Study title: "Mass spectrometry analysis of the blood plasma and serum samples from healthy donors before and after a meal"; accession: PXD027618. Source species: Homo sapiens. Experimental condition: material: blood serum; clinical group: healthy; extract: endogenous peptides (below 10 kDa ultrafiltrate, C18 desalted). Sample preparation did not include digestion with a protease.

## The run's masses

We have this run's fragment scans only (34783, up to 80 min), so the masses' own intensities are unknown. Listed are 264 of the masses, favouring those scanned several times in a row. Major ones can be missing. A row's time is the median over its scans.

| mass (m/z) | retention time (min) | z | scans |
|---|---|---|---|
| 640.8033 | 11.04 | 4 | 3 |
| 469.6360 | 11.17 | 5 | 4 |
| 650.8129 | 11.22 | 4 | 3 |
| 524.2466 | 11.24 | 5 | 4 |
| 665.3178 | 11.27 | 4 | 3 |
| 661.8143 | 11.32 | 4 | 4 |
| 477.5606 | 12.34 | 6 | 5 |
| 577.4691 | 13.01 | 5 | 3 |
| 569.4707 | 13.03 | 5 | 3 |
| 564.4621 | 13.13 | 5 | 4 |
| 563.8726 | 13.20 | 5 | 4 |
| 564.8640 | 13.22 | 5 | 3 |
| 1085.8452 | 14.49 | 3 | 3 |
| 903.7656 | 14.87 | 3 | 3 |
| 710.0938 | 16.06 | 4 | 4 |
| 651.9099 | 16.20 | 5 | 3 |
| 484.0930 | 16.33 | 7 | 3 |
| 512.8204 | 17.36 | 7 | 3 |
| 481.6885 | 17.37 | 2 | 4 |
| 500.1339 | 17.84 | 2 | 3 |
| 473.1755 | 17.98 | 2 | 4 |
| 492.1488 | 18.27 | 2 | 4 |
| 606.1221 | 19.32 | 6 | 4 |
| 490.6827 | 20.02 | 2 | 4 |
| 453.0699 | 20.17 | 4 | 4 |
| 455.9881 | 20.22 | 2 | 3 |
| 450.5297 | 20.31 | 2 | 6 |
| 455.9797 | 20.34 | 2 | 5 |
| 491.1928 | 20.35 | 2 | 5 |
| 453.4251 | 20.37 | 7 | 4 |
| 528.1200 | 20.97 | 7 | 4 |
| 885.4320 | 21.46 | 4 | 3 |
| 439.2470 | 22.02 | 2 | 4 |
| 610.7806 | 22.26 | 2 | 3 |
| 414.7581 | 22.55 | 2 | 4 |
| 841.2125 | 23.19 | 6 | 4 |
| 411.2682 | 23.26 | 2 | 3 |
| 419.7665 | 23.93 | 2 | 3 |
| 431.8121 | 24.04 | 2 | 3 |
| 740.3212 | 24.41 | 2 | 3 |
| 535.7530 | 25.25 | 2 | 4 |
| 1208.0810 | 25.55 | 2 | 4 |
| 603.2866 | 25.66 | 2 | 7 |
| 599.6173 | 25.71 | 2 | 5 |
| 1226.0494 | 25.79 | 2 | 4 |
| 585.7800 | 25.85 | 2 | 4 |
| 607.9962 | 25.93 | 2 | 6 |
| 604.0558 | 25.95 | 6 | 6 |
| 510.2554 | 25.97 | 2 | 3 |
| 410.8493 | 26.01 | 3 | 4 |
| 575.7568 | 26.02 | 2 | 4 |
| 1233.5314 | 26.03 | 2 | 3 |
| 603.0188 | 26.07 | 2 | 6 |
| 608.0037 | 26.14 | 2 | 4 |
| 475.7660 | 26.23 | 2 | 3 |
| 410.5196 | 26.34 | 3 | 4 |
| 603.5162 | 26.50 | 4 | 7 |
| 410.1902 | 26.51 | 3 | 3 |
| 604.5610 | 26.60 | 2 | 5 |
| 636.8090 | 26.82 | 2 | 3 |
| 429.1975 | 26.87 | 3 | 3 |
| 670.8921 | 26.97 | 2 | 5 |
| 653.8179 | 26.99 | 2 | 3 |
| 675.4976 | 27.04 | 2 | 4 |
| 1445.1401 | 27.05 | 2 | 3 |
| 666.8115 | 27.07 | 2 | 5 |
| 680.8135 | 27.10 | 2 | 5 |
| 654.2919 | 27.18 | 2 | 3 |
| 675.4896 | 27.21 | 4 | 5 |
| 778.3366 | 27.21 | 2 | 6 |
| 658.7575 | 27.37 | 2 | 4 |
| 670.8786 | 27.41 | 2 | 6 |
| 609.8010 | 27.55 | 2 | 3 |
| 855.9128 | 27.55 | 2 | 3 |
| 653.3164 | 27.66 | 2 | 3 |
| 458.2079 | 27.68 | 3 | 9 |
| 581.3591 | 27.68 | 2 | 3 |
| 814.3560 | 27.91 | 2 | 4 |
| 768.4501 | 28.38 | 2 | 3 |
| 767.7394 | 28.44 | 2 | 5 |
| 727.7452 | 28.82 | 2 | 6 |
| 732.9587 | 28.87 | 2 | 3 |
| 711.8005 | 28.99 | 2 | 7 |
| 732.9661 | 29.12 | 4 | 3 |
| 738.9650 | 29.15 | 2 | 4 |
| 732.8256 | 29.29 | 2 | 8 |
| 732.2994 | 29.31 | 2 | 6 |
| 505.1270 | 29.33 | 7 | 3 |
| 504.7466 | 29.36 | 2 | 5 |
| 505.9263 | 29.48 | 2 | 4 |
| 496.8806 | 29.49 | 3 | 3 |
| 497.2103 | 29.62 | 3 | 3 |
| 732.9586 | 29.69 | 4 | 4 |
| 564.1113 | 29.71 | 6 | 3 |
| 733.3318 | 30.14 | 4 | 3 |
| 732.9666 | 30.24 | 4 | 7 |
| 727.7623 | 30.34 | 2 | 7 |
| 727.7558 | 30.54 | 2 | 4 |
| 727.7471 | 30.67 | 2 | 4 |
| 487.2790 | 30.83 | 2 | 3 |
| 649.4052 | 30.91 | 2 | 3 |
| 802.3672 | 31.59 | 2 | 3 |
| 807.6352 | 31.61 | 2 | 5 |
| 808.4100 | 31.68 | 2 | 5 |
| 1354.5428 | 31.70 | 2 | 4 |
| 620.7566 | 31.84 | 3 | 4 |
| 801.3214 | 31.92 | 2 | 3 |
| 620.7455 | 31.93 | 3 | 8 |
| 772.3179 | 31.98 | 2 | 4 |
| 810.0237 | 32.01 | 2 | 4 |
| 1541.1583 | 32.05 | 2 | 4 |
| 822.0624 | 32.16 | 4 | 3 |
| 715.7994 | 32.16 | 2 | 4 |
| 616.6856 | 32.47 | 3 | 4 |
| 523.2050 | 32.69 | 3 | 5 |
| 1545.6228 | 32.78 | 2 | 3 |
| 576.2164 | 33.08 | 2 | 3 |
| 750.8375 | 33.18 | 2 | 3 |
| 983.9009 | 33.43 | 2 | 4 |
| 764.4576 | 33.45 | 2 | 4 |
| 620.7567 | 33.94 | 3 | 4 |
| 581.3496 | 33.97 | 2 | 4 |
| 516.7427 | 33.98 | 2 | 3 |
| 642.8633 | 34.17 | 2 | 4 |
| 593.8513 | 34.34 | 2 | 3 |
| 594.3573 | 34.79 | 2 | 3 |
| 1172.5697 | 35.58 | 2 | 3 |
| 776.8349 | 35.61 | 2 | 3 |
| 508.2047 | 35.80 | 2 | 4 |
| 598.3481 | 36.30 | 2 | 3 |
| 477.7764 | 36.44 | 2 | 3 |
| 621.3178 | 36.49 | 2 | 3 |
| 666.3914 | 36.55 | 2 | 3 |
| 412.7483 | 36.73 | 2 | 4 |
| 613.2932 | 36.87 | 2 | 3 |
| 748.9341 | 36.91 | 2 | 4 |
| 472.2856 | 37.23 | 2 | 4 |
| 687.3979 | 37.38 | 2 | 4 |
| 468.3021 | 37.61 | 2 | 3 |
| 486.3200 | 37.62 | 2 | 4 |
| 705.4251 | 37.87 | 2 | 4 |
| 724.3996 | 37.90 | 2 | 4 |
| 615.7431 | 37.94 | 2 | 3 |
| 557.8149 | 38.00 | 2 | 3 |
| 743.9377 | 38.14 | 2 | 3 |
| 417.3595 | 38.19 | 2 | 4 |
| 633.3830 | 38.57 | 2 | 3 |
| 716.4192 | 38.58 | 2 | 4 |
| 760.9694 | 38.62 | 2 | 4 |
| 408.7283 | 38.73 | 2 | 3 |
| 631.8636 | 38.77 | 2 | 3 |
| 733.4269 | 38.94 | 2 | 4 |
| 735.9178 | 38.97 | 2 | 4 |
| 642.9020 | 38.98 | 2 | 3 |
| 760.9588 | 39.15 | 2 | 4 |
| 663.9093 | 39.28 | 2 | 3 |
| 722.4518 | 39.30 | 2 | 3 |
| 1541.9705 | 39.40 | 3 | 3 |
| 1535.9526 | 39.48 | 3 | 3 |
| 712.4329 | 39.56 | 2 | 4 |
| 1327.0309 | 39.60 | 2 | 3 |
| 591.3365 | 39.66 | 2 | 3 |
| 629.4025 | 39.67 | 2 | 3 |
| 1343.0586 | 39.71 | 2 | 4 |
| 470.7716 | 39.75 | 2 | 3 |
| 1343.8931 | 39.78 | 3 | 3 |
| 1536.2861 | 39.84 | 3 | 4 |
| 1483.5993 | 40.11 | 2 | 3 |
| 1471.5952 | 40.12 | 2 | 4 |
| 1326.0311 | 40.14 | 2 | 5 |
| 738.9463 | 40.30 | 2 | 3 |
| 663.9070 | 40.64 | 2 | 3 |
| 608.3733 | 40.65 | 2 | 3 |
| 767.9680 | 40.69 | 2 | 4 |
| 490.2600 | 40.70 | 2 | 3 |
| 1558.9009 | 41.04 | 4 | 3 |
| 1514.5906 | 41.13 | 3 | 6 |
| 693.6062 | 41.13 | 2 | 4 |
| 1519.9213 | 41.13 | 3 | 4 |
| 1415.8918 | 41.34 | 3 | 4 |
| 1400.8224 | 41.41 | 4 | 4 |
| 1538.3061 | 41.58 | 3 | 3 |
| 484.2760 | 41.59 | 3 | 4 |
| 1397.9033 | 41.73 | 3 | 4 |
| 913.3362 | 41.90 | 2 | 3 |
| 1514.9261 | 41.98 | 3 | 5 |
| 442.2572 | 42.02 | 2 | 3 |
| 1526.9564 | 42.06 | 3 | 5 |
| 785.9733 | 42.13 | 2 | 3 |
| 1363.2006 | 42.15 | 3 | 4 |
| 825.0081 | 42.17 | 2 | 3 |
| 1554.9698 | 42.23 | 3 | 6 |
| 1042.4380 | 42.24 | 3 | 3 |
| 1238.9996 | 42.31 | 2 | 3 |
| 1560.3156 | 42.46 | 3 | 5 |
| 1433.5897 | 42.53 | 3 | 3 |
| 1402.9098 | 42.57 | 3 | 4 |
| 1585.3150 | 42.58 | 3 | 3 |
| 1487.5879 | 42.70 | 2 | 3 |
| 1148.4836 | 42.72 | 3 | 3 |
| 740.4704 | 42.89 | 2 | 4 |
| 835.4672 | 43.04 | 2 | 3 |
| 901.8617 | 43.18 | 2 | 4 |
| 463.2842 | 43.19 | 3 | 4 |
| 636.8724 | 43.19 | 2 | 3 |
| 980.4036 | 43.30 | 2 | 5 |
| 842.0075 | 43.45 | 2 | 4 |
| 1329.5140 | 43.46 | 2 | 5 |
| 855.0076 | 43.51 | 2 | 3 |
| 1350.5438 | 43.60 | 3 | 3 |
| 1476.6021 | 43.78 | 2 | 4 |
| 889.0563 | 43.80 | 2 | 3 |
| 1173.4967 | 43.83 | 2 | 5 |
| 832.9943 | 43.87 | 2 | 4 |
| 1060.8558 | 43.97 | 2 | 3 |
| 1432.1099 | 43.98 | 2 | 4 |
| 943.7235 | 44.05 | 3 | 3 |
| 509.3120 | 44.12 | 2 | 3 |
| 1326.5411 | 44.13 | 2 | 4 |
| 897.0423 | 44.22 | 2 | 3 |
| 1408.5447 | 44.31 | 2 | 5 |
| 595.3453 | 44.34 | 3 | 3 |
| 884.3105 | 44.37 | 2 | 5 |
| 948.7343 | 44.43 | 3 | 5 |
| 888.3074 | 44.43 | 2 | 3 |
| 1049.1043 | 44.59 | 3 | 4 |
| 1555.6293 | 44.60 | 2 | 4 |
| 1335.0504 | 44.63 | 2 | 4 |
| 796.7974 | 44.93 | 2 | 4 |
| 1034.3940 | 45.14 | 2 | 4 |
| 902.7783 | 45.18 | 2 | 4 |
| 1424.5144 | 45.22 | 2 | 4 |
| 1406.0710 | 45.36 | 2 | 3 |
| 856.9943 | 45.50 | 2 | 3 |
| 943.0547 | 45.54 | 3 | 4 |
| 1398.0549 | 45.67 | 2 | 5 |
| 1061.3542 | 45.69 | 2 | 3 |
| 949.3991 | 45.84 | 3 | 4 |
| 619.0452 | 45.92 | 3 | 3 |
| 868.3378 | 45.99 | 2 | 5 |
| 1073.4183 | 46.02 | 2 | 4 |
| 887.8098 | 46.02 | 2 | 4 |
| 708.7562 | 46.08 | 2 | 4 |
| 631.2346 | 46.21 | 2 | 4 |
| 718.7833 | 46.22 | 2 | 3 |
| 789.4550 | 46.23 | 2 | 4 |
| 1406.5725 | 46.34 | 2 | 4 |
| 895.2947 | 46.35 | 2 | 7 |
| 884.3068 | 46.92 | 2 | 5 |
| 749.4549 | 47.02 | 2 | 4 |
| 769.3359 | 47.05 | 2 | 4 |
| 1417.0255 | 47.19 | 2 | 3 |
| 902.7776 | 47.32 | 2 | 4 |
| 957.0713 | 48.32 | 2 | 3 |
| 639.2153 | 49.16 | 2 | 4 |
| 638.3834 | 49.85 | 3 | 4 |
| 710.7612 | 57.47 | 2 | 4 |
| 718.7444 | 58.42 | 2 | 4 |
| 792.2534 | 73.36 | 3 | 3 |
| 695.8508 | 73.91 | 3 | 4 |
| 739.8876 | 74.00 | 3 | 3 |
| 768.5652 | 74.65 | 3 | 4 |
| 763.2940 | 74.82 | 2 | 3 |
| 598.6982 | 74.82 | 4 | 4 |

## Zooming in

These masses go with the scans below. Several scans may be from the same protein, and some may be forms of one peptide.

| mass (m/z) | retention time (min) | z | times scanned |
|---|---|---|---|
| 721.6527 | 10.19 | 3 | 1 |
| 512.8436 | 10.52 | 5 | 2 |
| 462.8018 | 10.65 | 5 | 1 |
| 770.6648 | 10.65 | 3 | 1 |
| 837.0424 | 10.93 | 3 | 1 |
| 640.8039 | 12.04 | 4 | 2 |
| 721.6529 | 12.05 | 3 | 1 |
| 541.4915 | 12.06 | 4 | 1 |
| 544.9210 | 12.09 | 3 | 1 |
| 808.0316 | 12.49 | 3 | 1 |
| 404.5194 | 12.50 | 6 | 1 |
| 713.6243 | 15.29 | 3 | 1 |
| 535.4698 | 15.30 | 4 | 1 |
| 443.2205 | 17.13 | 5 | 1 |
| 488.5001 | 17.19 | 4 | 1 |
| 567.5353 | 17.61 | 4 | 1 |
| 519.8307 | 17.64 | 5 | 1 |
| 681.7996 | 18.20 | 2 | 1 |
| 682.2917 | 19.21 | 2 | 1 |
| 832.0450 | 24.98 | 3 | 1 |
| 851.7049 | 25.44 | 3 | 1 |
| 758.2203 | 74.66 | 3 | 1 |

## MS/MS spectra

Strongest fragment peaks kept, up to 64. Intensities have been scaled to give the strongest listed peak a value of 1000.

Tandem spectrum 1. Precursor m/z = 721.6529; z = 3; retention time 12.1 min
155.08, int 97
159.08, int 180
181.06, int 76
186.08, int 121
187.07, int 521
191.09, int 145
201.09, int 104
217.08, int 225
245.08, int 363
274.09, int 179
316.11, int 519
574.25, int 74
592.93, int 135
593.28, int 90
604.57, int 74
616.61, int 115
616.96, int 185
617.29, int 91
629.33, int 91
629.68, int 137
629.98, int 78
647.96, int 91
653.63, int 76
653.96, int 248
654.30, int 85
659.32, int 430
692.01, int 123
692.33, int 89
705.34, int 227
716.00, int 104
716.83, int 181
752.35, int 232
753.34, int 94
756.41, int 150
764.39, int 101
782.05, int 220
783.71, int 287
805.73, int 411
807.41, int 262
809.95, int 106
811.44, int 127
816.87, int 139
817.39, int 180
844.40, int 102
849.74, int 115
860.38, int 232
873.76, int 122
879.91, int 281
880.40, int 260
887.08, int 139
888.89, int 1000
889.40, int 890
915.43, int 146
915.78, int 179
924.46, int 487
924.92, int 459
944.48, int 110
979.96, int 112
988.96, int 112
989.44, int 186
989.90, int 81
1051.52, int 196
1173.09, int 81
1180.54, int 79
Interpreted peaks: 756.41 -> y7, 659.32 -> y12 2+, 716.83 -> y13 2+ +D, 752.35 -> y14 2+ +A, 816.87 -> y15 2+ +E, 860.38 -> y16 2+ +S, 888.89 -> y17 2+ +G, 988.96 -> y19 2+ +EA, 187.07 -> b2 +AD, 316.11 -> b3 +E, 879.91 -> y17-H2O 2+, 880.40 -> y17-NH3 2+, 915.43 -> y18-H2O 2+, 979.96 -> y19-H2O 2+, 159.08 -> a2
Peptide call: ADEAGSEADHEGTHSTKRGHA - probable
From: Fibrinogen alpha chain (FGA, P02671)

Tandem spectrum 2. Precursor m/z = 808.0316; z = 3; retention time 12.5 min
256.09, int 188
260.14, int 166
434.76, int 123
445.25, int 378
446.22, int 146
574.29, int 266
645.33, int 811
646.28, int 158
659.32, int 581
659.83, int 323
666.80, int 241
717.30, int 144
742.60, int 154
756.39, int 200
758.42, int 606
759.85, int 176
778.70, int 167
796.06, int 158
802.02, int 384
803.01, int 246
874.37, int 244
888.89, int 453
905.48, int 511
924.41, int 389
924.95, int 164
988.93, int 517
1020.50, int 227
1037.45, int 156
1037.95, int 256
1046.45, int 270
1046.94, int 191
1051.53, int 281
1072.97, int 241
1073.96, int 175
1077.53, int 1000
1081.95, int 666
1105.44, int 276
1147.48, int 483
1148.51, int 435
Relative to scan 1, the neutral mass is about 259.14 Da heavier. The peaks in common include that scan's y7, y12 2+ and y17 2+.
Interpreted peaks: 756.39 -> y7, 1051.53 -> y10 +GTH, 659.32 -> y12 2+ +HE, 888.89 -> y17 2+, 924.41 -> y18 2+ +A, 988.93 -> y19 2+ +E, 1046.45 -> y20 2+ +D, 1081.95 -> y21 2+ +A, 1147.48 -> y22 2+ +M, 260.14 -> b2 +KM, 646.28 -> b6, 1105.44 -> b11, 1037.45 -> y20-H2O 2+, 1037.95 -> y20-NH3 2+, 1072.97 -> y21-H2O 2+, 802.02 -> precursor-H2O 3+
Peptide call: KMADEAGSEADHEGTHSTKRGHA - probable
From: Fibrinogen alpha chain (FGA, P02671)

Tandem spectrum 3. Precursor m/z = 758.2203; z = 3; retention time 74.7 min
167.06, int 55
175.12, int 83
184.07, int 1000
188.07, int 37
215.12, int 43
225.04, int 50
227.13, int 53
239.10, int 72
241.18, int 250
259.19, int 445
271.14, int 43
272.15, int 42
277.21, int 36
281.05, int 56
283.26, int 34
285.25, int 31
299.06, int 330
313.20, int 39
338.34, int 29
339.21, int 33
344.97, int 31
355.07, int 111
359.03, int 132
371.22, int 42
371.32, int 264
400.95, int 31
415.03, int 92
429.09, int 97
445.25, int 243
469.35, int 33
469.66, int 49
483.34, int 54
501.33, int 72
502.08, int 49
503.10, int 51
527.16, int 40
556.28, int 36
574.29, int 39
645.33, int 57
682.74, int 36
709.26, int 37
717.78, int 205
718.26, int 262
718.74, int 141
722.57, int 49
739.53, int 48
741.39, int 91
Interpreted peaks: none made
Peptide call: no peptide assigned

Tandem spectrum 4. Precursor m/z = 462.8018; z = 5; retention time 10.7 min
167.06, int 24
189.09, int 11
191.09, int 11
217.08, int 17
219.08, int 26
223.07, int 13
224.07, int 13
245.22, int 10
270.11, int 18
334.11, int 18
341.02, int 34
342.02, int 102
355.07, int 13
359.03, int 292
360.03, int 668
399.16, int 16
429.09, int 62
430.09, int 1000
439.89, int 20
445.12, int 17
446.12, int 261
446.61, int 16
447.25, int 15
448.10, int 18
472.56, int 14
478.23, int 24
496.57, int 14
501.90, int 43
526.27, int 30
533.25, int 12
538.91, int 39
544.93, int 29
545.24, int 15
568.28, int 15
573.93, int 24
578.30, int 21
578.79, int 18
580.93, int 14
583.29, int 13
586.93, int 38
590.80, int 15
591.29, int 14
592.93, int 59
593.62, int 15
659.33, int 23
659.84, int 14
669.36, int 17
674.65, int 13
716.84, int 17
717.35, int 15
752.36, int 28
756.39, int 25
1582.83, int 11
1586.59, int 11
Compared with scan 1, the neutral mass is about 147.04 Da heavier. Shared peaks include scan 1's y12 2+, y13 2+ and y14 2+. Moved by the same mass: scan 1's b2 to 334.11 (b3 here).
Interpreted peaks: 526.27 -> y10 2+, 590.80 -> y11 2+ +E, 659.33 -> y12 2+ +H, 716.84 -> y13 2+ +D, 478.23 -> y13 3+, 752.36 -> y14 2+ +A, 501.90 -> y14 3+, 544.93 -> y15 3+ +E, 573.93 -> y16 3+ +S, 592.93 -> y17 3+ +G, 219.08 -> b2 +M[Oxidation]A, 334.11 -> b3 +D, 270.11 -> b3-CH4SO, 191.09 -> a2
Peptide call: M[Oxidation]ADEAGSEADHEGTHSTKRGHA - probable
From: Fibrinogen alpha chain (FGA, P02671)

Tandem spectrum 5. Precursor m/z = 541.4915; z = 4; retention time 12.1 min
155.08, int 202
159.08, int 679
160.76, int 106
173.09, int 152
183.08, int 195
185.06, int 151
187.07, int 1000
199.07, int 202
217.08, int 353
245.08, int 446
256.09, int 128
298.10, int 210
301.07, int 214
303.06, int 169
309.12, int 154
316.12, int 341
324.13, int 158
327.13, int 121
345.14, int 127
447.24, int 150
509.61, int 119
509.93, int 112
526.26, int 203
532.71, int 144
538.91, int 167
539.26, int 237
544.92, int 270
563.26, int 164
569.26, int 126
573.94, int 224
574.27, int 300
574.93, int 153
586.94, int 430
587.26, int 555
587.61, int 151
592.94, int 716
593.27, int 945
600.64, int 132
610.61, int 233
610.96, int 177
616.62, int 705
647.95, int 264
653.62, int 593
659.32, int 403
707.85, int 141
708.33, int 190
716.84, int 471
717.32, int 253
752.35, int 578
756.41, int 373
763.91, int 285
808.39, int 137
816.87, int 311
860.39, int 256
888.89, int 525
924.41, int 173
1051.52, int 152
Same neutral mass as scan 1, in a different charge state and at about the same time. Recurring here: scan 1's b3, y7, y12 2+, y13 2+, y14 2+, y15 2+, y16 2+ and y17 2+.
Interpreted peaks: 756.41 -> y7, 447.24 -> y8 2+ +H, 526.26 -> y10 2+ +GT, 659.32 -> y12 2+ +HE, 716.84 -> y13 2+ +D, 752.35 -> y14 2+ +A, 816.87 -> y15 2+ +E, 544.92 -> y15 3+, 860.39 -> y16 2+ +S, 573.94 -> y16 3+, 888.89 -> y17 2+ +G, 592.94 -> y17 3+, 924.41 -> y18 2+ +A, 616.62 -> y18 3+, 187.07 -> b2 +AD, 316.12 -> b3 +E, 708.33 -> y13-NH3 2+, 298.10 -> b3-H2O, 159.08 -> a2, 199.07 -> internal SE-H2O, 217.08 -> internal SE, 245.08 -> internal DE, 324.13 -> internal ADH, 345.14 -> internal EAGS, 574.27 -> y16 3+ 13C, 593.27 -> y17 3+ 13C
Peptide call: ADEAGSEADHEGTHSTKRGHA - secure
From: Fibrinogen alpha chain (FGA, P02671)

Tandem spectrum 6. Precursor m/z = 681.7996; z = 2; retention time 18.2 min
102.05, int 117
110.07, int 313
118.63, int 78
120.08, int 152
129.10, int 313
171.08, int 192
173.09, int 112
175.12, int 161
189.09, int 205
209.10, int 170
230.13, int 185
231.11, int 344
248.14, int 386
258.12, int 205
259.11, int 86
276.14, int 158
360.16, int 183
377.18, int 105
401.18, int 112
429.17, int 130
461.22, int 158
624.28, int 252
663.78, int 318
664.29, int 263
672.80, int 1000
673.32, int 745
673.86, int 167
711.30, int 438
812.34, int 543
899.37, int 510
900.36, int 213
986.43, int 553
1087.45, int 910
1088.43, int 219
Interpreted peaks: 461.22 -> y4, 624.28 -> y5 +Y, 711.30 -> y6 +S, 812.34 -> y7 +T, 899.37 -> y8 +S, 986.43 -> y9 +S, 1087.45 -> y10 +T, 276.14 -> b2 +QF, 377.18 -> b3 +T, 258.12 -> b2-H2O, 259.11 -> b2-NH3, 360.16 -> b3-NH3, 248.14 -> a2, 672.80 -> precursor-H2O 2+, 171.08 -> internal TS-H2O, 189.09 -> internal TS, 120.08 -> Imm-F
Peptide call: QFTSSTSYNRGD - secure
From: Fibrinogen alpha chain (FGA, P02671)

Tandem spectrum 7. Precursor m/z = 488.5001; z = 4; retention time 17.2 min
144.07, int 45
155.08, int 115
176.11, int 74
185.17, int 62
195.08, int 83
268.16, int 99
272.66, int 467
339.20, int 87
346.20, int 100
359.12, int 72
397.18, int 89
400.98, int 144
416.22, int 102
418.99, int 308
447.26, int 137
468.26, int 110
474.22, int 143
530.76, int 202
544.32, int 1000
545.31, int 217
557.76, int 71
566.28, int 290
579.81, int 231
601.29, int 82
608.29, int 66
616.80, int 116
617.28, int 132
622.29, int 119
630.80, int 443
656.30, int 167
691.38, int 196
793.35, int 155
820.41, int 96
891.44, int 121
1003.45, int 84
Interpreted peaks: 447.26 -> y4, 544.32 -> y5 +P, 272.66 -> y5 2+, 691.38 -> y6 +F, 346.20 -> y6 2+, 820.41 -> y7 +E, 579.81 -> y11 2+, 608.29 -> y17 3+, 656.30 -> b6, 793.35 -> b7 +H, 397.18 -> b7 2+, 474.22 -> b9 2+ +PG, 530.76 -> b10 2+ +I, 566.28 -> b11 2+ +A, 630.80 -> b12 2+ +E, 557.76 -> b11-NH3 2+, 622.29 -> b12-NH3 2+, 155.08 -> internal PG, 268.16 -> internal PGI, 339.20 -> internal PGIA
Peptide call: KESSSHHPGIAEFPSRGK - secure
From: Fibrinogen alpha chain (FGA, P02671)

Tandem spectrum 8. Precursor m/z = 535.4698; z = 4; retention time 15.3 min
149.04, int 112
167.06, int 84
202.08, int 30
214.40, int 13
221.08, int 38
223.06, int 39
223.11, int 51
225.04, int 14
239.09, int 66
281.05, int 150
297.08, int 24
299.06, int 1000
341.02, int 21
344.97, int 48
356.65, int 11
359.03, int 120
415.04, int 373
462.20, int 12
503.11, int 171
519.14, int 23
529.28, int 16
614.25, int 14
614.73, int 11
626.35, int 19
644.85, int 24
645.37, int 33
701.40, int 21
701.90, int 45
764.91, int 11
Interpreted peaks: 223.11 -> y4 2+, 614.25 -> y12 2+, 356.65 -> b6 2+
Peptide call: SYKM[Oxidation]ADEAGSEADHEGTHST - uncertain
From: Fibrinogen alpha chain (FGA, P02671), if the peptide is right

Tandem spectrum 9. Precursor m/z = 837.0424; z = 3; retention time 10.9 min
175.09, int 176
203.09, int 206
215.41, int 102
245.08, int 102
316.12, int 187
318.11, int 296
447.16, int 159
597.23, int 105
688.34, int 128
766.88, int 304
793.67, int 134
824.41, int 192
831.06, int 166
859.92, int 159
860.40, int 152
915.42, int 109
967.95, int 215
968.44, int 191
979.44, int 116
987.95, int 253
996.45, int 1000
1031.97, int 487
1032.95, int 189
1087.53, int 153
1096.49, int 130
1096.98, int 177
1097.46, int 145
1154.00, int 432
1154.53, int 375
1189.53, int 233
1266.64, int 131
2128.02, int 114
Interpreted peaks: 1266.64 -> y12, 766.88 -> y14 2+ +HE, 824.41 -> y15 2+ +D, 859.92 -> y16 2+ +A, 967.95 -> y18 2+ +SE, 996.45 -> y19 2+ +G, 1031.97 -> y20 2+ +A, 1096.49 -> y21 2+ +E, 1154.00 -> y22 2+ +D, 1189.53 -> y23 2+ +A, 203.09 -> b2 +MA, 318.11 -> b3 +D, 447.16 -> b4 +E, 915.42 -> y17-H2O 2+, 987.95 -> y19-NH3 2+, 175.09 -> a2, 245.08 -> internal DE
Peptide call: MADEAGSEADHEGTHSTKRGHAKS - probable
From: Fibrinogen alpha chain (FGA, P02671)

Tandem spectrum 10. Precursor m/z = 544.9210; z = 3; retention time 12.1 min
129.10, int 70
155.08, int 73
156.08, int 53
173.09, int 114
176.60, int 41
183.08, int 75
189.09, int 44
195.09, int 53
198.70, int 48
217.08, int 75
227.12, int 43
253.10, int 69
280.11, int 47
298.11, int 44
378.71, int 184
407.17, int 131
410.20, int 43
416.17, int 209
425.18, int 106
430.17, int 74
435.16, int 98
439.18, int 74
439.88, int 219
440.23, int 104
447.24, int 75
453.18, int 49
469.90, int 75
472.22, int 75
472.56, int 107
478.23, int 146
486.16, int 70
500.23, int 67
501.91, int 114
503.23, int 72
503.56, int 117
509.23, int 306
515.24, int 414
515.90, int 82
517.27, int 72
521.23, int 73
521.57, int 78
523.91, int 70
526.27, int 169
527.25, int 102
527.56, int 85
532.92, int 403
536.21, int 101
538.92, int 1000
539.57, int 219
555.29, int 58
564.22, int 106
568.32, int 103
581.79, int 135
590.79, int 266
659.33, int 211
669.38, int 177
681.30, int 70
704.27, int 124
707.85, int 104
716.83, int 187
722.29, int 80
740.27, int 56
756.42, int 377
Compared with scan 1, the neutral mass is about 530.20 Da lighter. Shared peaks include that scan's y7, y12 2+ and y13 2+.
Interpreted peaks: 440.23 -> y4, 568.32 -> y5 +K, 669.38 -> y6 +T, 756.42 -> y7 +S, 378.71 -> y7 2+, 447.24 -> y8 2+ +H, 526.27 -> y10 2+ +GT, 590.79 -> y11 2+ +E, 659.33 -> y12 2+ +H, 716.83 -> y13 2+ +D, 478.23 -> y13 3+, 501.91 -> y14 3+ +A, 439.18 -> b8 2+, 517.27 -> y10-H2O 2+, 581.79 -> y11-H2O 2+, 183.08 -> b2-H2O, 298.11 -> b3-H2O, 435.16 -> b4-H2O, 722.29 -> b7-H2O, 430.17 -> b8-H2O 2+, 173.09 -> a2, 538.92 -> precursor-H2O 3+, 425.18 -> internal HEGT
Peptide call: EADHEGTHSTKRGHA - secure
From: Fibrinogen alpha chain (FGA, P02671)

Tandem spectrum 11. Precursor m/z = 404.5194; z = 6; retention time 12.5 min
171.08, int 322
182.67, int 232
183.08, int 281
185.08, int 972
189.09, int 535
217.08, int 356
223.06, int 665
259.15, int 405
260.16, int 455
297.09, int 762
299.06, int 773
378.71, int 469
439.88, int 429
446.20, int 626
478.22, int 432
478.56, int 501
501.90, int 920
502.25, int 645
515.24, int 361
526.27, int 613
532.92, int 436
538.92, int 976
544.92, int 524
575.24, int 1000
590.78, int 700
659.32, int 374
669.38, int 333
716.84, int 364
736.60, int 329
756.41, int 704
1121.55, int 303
Relative to scan 5, the neutral mass is about 259.14 Da heavier. Recurring here: that scan's y7, y10 2+, y12 2+, y13 2+ and y15 3+. Shifted by that mass: scan 5's b2 to 446.20 (b4 here), b3 to 575.24 (b5 here).
Interpreted peaks: 669.38 -> y6, 756.41 -> y7 +S, 378.71 -> y7 2+, 526.27 -> y10 2+ +GTH, 590.78 -> y11 2+ +E, 659.32 -> y12 2+ +H, 439.88 -> y12 3+, 716.84 -> y13 2+ +D, 478.22 -> y13 3+, 501.90 -> y14 3+ +A, 544.92 -> y15 3+ +E, 446.20 -> b4, 575.24 -> b5 +E, 171.08 -> internal ST-H2O, 189.09 -> internal ST, 217.08 -> internal SE, 478.56 -> y13 3+ 13C
Peptide call: KMADEAGSEADHEGTHSTKRGHA - probable
From: Fibrinogen alpha chain (FGA, P02671)

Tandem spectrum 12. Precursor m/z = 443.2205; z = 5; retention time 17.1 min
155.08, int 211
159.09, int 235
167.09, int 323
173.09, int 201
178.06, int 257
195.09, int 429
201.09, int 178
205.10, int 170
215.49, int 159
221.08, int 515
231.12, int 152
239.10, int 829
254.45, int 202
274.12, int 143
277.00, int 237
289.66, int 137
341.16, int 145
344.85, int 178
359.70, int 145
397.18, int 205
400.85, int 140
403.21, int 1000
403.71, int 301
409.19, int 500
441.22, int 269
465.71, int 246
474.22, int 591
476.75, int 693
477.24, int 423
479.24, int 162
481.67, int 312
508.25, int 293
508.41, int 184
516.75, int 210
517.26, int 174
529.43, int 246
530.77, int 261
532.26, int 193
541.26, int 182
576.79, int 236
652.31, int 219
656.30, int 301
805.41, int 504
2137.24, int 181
Compared with scan 7, this peptide measures about 261.09 Da heavier. Shared peaks include that scan's b6, b7 2+, b9 2+ and b10 2+. Moved by the same mass, divided by the ion's charge: that scan's y5 to 805.41 (y8 here), y5 2+ to 403.21 (y8 2+ here), y6 2+ to 476.75 (y9 2+ here).
Interpreted peaks: 805.41 -> y8, 403.21 -> y8 2+, 476.75 -> y9 2+ +F, 541.26 -> y10 2+ +E, 576.79 -> y11 2+ +A, 652.31 -> y19 3+, 173.09 -> b3 2+ +KES, 656.30 -> b6 +SSH, 397.18 -> b7 2+ +H, 474.22 -> b9 2+ +PG, 530.77 -> b10 2+ +I, 532.26 -> y10-H2O 2+, 465.71 -> b9-NH3 2+
Peptide call: KESSSHHPGIAEFPSRGKSSS - probable
From: Fibrinogen alpha chain (FGA, P02671)

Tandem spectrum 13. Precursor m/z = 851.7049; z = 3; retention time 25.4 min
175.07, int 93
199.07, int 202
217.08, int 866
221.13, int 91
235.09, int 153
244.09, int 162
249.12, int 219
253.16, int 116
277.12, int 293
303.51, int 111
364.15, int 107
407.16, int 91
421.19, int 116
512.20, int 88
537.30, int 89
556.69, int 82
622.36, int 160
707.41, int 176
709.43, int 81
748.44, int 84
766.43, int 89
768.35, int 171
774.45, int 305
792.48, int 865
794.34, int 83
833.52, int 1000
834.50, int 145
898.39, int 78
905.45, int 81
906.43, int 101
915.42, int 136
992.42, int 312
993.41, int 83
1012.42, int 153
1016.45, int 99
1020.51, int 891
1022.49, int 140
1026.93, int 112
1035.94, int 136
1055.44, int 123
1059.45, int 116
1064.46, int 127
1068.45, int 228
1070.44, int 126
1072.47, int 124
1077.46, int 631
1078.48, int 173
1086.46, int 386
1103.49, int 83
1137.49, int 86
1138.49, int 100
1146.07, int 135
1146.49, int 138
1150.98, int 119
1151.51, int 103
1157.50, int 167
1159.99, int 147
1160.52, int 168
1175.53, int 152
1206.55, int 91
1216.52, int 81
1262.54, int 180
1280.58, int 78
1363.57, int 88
Interpreted peaks: 235.09 -> y2 +ES, 898.39 -> y8, 1012.42 -> y9 +N, 1262.54 -> y11 +SY, 1363.57 -> y12 +T, 1146.49 -> y20 2+, 175.07 -> b2 +SS, 512.20 -> b5 +SYS, 768.35 -> b7 +KQ, 915.42 -> b8 +F, 1016.45 -> b9 +T, 1103.49 -> b10 +S, 906.43 -> b16 2+, 992.42 -> b18 2+ +GD, 1035.94 -> b19 2+ +S, 1086.46 -> b20 2+ +T, 1159.99 -> b21 2+ +F, 217.08 -> y2-H2O, 364.15 -> y3-H2O, 1157.50 -> y10-H2O, 1137.49 -> y20-H2O 2+, 244.09 -> b3-H2O, 407.16 -> b4-H2O, 1026.93 -> b19-H2O 2+, 1077.46 -> b20-H2O 2+, 1150.98 -> b21-H2O 2+, 1151.51 -> b21-NH3 2+
Peptide call: SSSYSKQFTSSTSYNRGDSTFES - secure
From: Fibrinogen alpha chain (FGA, P02671)

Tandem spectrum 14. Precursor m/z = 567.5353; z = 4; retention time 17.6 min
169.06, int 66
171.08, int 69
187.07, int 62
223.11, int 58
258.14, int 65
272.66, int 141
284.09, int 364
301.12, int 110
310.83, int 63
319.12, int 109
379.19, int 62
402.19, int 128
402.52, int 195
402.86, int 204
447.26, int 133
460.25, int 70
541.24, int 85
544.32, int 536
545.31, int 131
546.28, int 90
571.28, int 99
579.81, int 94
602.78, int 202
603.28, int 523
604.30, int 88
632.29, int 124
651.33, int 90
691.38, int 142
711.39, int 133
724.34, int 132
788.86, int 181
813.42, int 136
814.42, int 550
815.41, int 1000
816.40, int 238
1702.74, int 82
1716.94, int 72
Against scan 7, the neutral mass is about 316.14 Da heavier. The peaks in common include that scan's y4, y5, y5 2+, y6 and y11 2+. Moved by the same mass, divided by the ion's charge: that scan's b9 2+ to 632.29 (b12 2+ here), b11 2+ to 724.34 (b14 2+ here), b12 2+ to 788.86 (b15 2+ here).
Interpreted peaks: 447.26 -> y4, 544.32 -> y5 +P, 272.66 -> y5 2+, 691.38 -> y6 +F, 579.81 -> y11 2+, 402.86 -> b11 3+, 632.29 -> b12 2+ +G, 724.34 -> b14 2+ +IA, 788.86 -> b15 2+ +E
Peptide call: TNTKESSSHHPGIAEFPSRGK - probable
From: Fibrinogen alpha chain (FGA, P02671)

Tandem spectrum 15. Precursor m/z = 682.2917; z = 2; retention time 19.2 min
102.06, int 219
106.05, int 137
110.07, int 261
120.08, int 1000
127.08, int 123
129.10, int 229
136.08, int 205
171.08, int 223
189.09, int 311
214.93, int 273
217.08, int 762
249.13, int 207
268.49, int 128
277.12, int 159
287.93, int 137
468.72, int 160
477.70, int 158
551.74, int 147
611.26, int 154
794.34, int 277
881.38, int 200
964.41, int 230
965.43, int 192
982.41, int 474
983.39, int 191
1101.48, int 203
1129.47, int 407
Interpreted peaks: 106.05 -> y1 +S, 189.09 -> b2 +TS, 794.34 -> b7, 881.38 -> b8 +S, 982.41 -> b9 +T, 1129.47 -> b10 +F, 217.08 -> y2-H2O, 171.08 -> b2-H2O, 964.41 -> b9-H2O, 277.12 -> internal FE, 102.06 -> Imm-E, 120.08 -> Imm-F, 136.08 -> Imm-Y
Peptide call: TSYNRGDSTFES - secure
From: Fibrinogen alpha chain (FGA, P02671)

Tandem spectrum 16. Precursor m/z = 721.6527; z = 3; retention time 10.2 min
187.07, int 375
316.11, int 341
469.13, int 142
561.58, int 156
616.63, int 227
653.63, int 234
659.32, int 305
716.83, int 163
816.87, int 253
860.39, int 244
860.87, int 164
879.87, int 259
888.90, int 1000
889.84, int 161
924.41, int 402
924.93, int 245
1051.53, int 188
The same precursor as scan 1, but 2 min earlier. The peaks in common include scan 1's b2, b3, y12 2+, y13 2+, y15 2+, y16 2+ and y17 2+.
Interpreted peaks: 1051.53 -> y10, 659.32 -> y12 2+ +HE, 716.83 -> y13 2+ +D, 816.87 -> y15 2+ +EA, 860.39 -> y16 2+ +S, 888.90 -> y17 2+ +G, 924.41 -> y18 2+ +A, 187.07 -> b2 +AD, 316.11 -> b3 +E
Peptide call: ADEAGSEADHEGTHSTKRGHA - probable
From: Fibrinogen alpha chain (FGA, P02671)

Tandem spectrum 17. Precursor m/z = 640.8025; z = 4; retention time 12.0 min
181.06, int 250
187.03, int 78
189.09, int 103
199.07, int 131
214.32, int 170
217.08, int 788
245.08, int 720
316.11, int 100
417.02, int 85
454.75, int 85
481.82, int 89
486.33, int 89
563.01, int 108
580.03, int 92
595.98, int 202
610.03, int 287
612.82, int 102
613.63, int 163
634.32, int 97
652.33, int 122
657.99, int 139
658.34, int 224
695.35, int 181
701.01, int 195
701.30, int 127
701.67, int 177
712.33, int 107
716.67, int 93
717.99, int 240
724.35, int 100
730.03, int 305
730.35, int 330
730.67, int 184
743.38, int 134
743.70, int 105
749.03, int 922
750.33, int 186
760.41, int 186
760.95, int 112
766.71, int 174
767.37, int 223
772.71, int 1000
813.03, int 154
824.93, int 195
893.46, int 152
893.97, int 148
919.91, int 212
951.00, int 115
Interpreted peaks: 760.41 -> y14 2+, 824.93 -> y15 2+ +E, 893.46 -> y16 2+ +H, 595.98 -> y16 3+, 634.32 -> y17 3+ +D, 657.99 -> y18 3+ +A, 701.01 -> y19 3+ +E, 730.03 -> y20 3+ +S, 749.03 -> y21 3+ +G, 772.71 -> y22 3+ +A, 245.08 -> b2 +DE, 316.11 -> b3 +A, 217.08 -> a2, 189.09 -> internal ST
Peptide call: DEAGSEADHEGTHSTKRGHAKSRP - probable
From: Fibrinogen alpha chain (FGA, P02671)

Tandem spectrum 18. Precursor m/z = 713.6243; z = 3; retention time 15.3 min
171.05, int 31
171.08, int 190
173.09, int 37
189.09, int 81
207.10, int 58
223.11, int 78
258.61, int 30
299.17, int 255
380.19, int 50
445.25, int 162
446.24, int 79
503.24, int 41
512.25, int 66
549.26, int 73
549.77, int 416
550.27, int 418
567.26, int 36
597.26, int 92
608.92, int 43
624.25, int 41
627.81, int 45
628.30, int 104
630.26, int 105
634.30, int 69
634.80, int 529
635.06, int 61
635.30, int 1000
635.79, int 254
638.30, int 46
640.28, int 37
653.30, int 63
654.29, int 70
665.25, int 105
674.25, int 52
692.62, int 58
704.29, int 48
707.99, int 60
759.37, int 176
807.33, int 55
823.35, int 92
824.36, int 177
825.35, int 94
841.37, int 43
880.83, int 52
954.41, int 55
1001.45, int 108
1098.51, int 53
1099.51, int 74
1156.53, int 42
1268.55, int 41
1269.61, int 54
Interpreted peaks: 207.10 -> y2 +ST, 223.11 -> y4 2+ +TH, 954.41 -> y9, 807.33 -> y16 2+, 880.83 -> y17 2+ +M[Oxidation], 597.26 -> b5, 189.09 -> y2-H2O
Peptide call: SYKM[Oxidation]ADEAGSEADHEGTHST - probable
From: Fibrinogen alpha chain (FGA, P02671)

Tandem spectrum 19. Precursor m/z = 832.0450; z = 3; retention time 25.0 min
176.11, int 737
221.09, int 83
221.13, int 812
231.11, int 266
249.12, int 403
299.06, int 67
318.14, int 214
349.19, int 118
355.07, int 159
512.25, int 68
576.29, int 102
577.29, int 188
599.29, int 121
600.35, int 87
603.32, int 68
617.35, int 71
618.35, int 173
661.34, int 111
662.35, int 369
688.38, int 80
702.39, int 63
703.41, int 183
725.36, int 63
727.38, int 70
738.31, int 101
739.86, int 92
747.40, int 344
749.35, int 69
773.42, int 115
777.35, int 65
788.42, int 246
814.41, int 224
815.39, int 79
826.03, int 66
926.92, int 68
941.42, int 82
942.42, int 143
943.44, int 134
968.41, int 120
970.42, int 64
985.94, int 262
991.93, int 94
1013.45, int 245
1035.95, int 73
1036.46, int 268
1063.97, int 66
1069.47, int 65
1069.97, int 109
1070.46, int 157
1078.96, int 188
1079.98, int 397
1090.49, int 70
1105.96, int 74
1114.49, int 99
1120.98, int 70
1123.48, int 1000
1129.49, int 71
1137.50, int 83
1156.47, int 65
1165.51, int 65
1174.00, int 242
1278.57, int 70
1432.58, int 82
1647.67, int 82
Interpreted peaks: 221.09 -> y2 +MA, 349.19 -> y3 +K, 512.25 -> y4 +Y, 599.29 -> y5 +S, 727.38 -> y6 +K, 814.41 -> y7 +S, 943.44 -> y8 +E, 942.42 -> y16 2+, 985.94 -> y17 2+ +S, 1036.46 -> y18 2+ +T, 1079.98 -> y19 2+ +S, 1123.48 -> y20 2+ +S, 1174.00 -> y21 2+ +T, 249.12 -> b2 +FT, 991.93 -> b18 2+, 1137.50 -> b20 2+ +YK, 1114.49 -> y20-H2O 2+, 1165.51 -> y21-NH3 2+, 231.11 -> b2-H2O, 318.14 -> b3-H2O, 221.13 -> a2, 826.03 -> precursor-H2O 3+
Peptide call: FTSSTSYNRGDSTFESKSYKMA - secure
From: Fibrinogen alpha chain (FGA, P02671)

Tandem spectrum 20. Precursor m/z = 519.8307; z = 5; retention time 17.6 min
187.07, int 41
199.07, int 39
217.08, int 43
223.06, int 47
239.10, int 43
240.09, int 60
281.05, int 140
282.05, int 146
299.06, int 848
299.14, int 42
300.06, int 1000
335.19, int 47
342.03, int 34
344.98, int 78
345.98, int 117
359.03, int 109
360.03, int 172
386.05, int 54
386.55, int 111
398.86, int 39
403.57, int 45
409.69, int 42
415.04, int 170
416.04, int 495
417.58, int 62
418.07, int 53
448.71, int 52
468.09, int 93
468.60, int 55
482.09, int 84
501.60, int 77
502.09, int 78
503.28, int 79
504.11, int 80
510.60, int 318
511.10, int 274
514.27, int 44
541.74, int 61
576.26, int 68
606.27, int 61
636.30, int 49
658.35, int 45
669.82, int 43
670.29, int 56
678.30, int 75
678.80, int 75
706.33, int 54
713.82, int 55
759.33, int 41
Interpreted peaks: 335.19 -> y3 +STK, 448.71 -> y8 2+, 541.74 -> y10 2+ +AD, 606.27 -> y11 2+ +E, 678.30 -> y13 2+ +GS, 713.82 -> y14 2+ +A, 217.08 -> b2 +ES, 199.07 -> b2-H2O, 706.33 -> b6-NH3, 576.26 -> b10-H2O 2+, 678.80 -> y13 2+ 13C
Peptide call: ESKSYKMADEAGSEADHEGTHSTK - probable
From: Fibrinogen alpha chain (FGA, P02671)

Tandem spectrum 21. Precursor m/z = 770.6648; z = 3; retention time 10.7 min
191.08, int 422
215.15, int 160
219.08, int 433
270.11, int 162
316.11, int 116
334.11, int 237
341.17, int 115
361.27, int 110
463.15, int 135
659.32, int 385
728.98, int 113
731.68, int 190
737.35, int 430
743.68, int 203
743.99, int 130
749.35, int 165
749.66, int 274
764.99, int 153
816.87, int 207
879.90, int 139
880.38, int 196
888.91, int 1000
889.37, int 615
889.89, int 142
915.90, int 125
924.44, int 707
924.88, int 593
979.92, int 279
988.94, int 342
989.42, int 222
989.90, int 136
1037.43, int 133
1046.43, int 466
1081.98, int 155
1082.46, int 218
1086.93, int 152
The same neutral mass as scan 4, at another charge and at about the same time. The peaks in common include scan 4's b2, b3 and y12 2+.
Interpreted peaks: 659.32 -> y12 2+, 816.87 -> y15 2+ +EAD, 888.91 -> y17 2+ +GS, 924.44 -> y18 2+ +A, 988.94 -> y19 2+ +E, 1081.98 -> y21 2+ +AD, 219.08 -> b2 +M[Oxidation]A, 334.11 -> b3 +D, 463.15 -> b4 +E, 879.90 -> y17-H2O 2+, 880.38 -> y17-NH3 2+, 915.90 -> y18-NH3 2+, 270.11 -> b3-CH4SO, 191.08 -> a2, 764.99 -> precursor-NH3 3+
Peptide call: M[Oxidation]ADEAGSEADHEGTHSTKRGHA - probable
From: Fibrinogen alpha chain (FGA, P02671)

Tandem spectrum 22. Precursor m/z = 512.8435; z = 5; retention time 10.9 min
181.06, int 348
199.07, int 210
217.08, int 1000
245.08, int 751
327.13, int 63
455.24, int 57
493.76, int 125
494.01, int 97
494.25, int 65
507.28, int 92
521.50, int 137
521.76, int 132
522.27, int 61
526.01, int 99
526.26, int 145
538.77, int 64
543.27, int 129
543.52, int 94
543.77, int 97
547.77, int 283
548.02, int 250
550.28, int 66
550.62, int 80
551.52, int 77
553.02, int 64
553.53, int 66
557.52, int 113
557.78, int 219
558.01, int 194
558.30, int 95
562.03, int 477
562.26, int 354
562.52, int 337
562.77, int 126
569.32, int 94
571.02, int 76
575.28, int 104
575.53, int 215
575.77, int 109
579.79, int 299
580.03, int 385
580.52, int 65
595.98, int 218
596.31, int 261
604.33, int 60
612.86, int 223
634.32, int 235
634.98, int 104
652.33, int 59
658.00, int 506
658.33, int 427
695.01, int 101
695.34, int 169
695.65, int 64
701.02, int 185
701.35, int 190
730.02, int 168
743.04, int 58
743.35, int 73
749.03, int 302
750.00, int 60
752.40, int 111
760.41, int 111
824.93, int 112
The same neutral mass as scan 17, at another charge. Shared peaks include that scan's y14 2+, y15 2+, y16 3+, y17 3+, y18 3+, y19 3+, y20 3+ and y21 3+.
Interpreted peaks: 569.32 -> y10 2+, 612.86 -> y11 2+ +S, 760.41 -> y14 2+ +GTH, 507.28 -> y14 3+, 824.93 -> y15 2+ +E, 595.98 -> y16 3+ +H, 634.32 -> y17 3+ +D, 658.00 -> y18 3+ +A, 701.02 -> y19 3+ +E, 730.02 -> y20 3+ +S, 749.03 -> y21 3+ +G, 245.08 -> b2 +DE, 604.33 -> y11-NH3 2+, 217.08 -> a2
Peptide call: DEAGSEADHEGTHSTKRGHAKSRP - probable
From: Fibrinogen alpha chain (FGA, P02671)

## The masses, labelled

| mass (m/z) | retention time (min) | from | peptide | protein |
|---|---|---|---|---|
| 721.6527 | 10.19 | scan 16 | ADEAGSEADHEGTHSTKRGHA | FGA |
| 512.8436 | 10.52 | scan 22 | DEAGSEADHEGTHSTKRGHAKSRP | FGA |
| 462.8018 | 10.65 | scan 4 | M[Oxidation]ADEAGSEADHEGTHSTKRGHA | FGA |
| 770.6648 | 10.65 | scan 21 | M[Oxidation]ADEAGSEADHEGTHSTKRGHA | FGA |
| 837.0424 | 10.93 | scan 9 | MADEAGSEADHEGTHSTKRGHAKS | FGA |
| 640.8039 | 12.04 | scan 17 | DEAGSEADHEGTHSTKRGHAKSRP | FGA |
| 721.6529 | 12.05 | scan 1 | ADEAGSEADHEGTHSTKRGHA | FGA |
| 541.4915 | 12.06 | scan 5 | ADEAGSEADHEGTHSTKRGHA | FGA |
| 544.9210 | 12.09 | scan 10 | EADHEGTHSTKRGHA | FGA |
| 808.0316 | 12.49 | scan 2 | KMADEAGSEADHEGTHSTKRGHA | FGA |
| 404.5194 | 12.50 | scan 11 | KMADEAGSEADHEGTHSTKRGHA | FGA |
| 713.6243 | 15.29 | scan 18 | SYKM[Oxidation]ADEAGSEADHEGTHST | FGA |
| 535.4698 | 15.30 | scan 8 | SYKM[Oxidation]ADEAGSEADHEGTHST (uncertain) | FGA, if the peptide is right |
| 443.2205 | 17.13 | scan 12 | KESSSHHPGIAEFPSRGKSSS | FGA |
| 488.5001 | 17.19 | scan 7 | KESSSHHPGIAEFPSRGK | FGA |
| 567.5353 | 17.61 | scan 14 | TNTKESSSHHPGIAEFPSRGK | FGA |
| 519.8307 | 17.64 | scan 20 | ESKSYKMADEAGSEADHEGTHSTK | FGA |
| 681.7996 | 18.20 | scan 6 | QFTSSTSYNRGD | FGA |
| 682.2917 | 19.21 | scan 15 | TSYNRGDSTFES | FGA |
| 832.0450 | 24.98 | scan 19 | FTSSTSYNRGDSTFESKSYKMA | FGA |
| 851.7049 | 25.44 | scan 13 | SSSYSKQFTSSTSYNRGDSTFES | FGA |
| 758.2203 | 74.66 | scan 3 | unknown | - |

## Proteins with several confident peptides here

- Scans 1, 2, 4, 5, 6, 7, 9, 10, 11, 12, 13, 14, 15, 16, 17, 18, 19, 20, 21 and 22: 15 peptides of Fibrinogen alpha chain (FGA, P02671). These scans cover residues 555-628 of its 866 residues. Scan 8 may belong here too.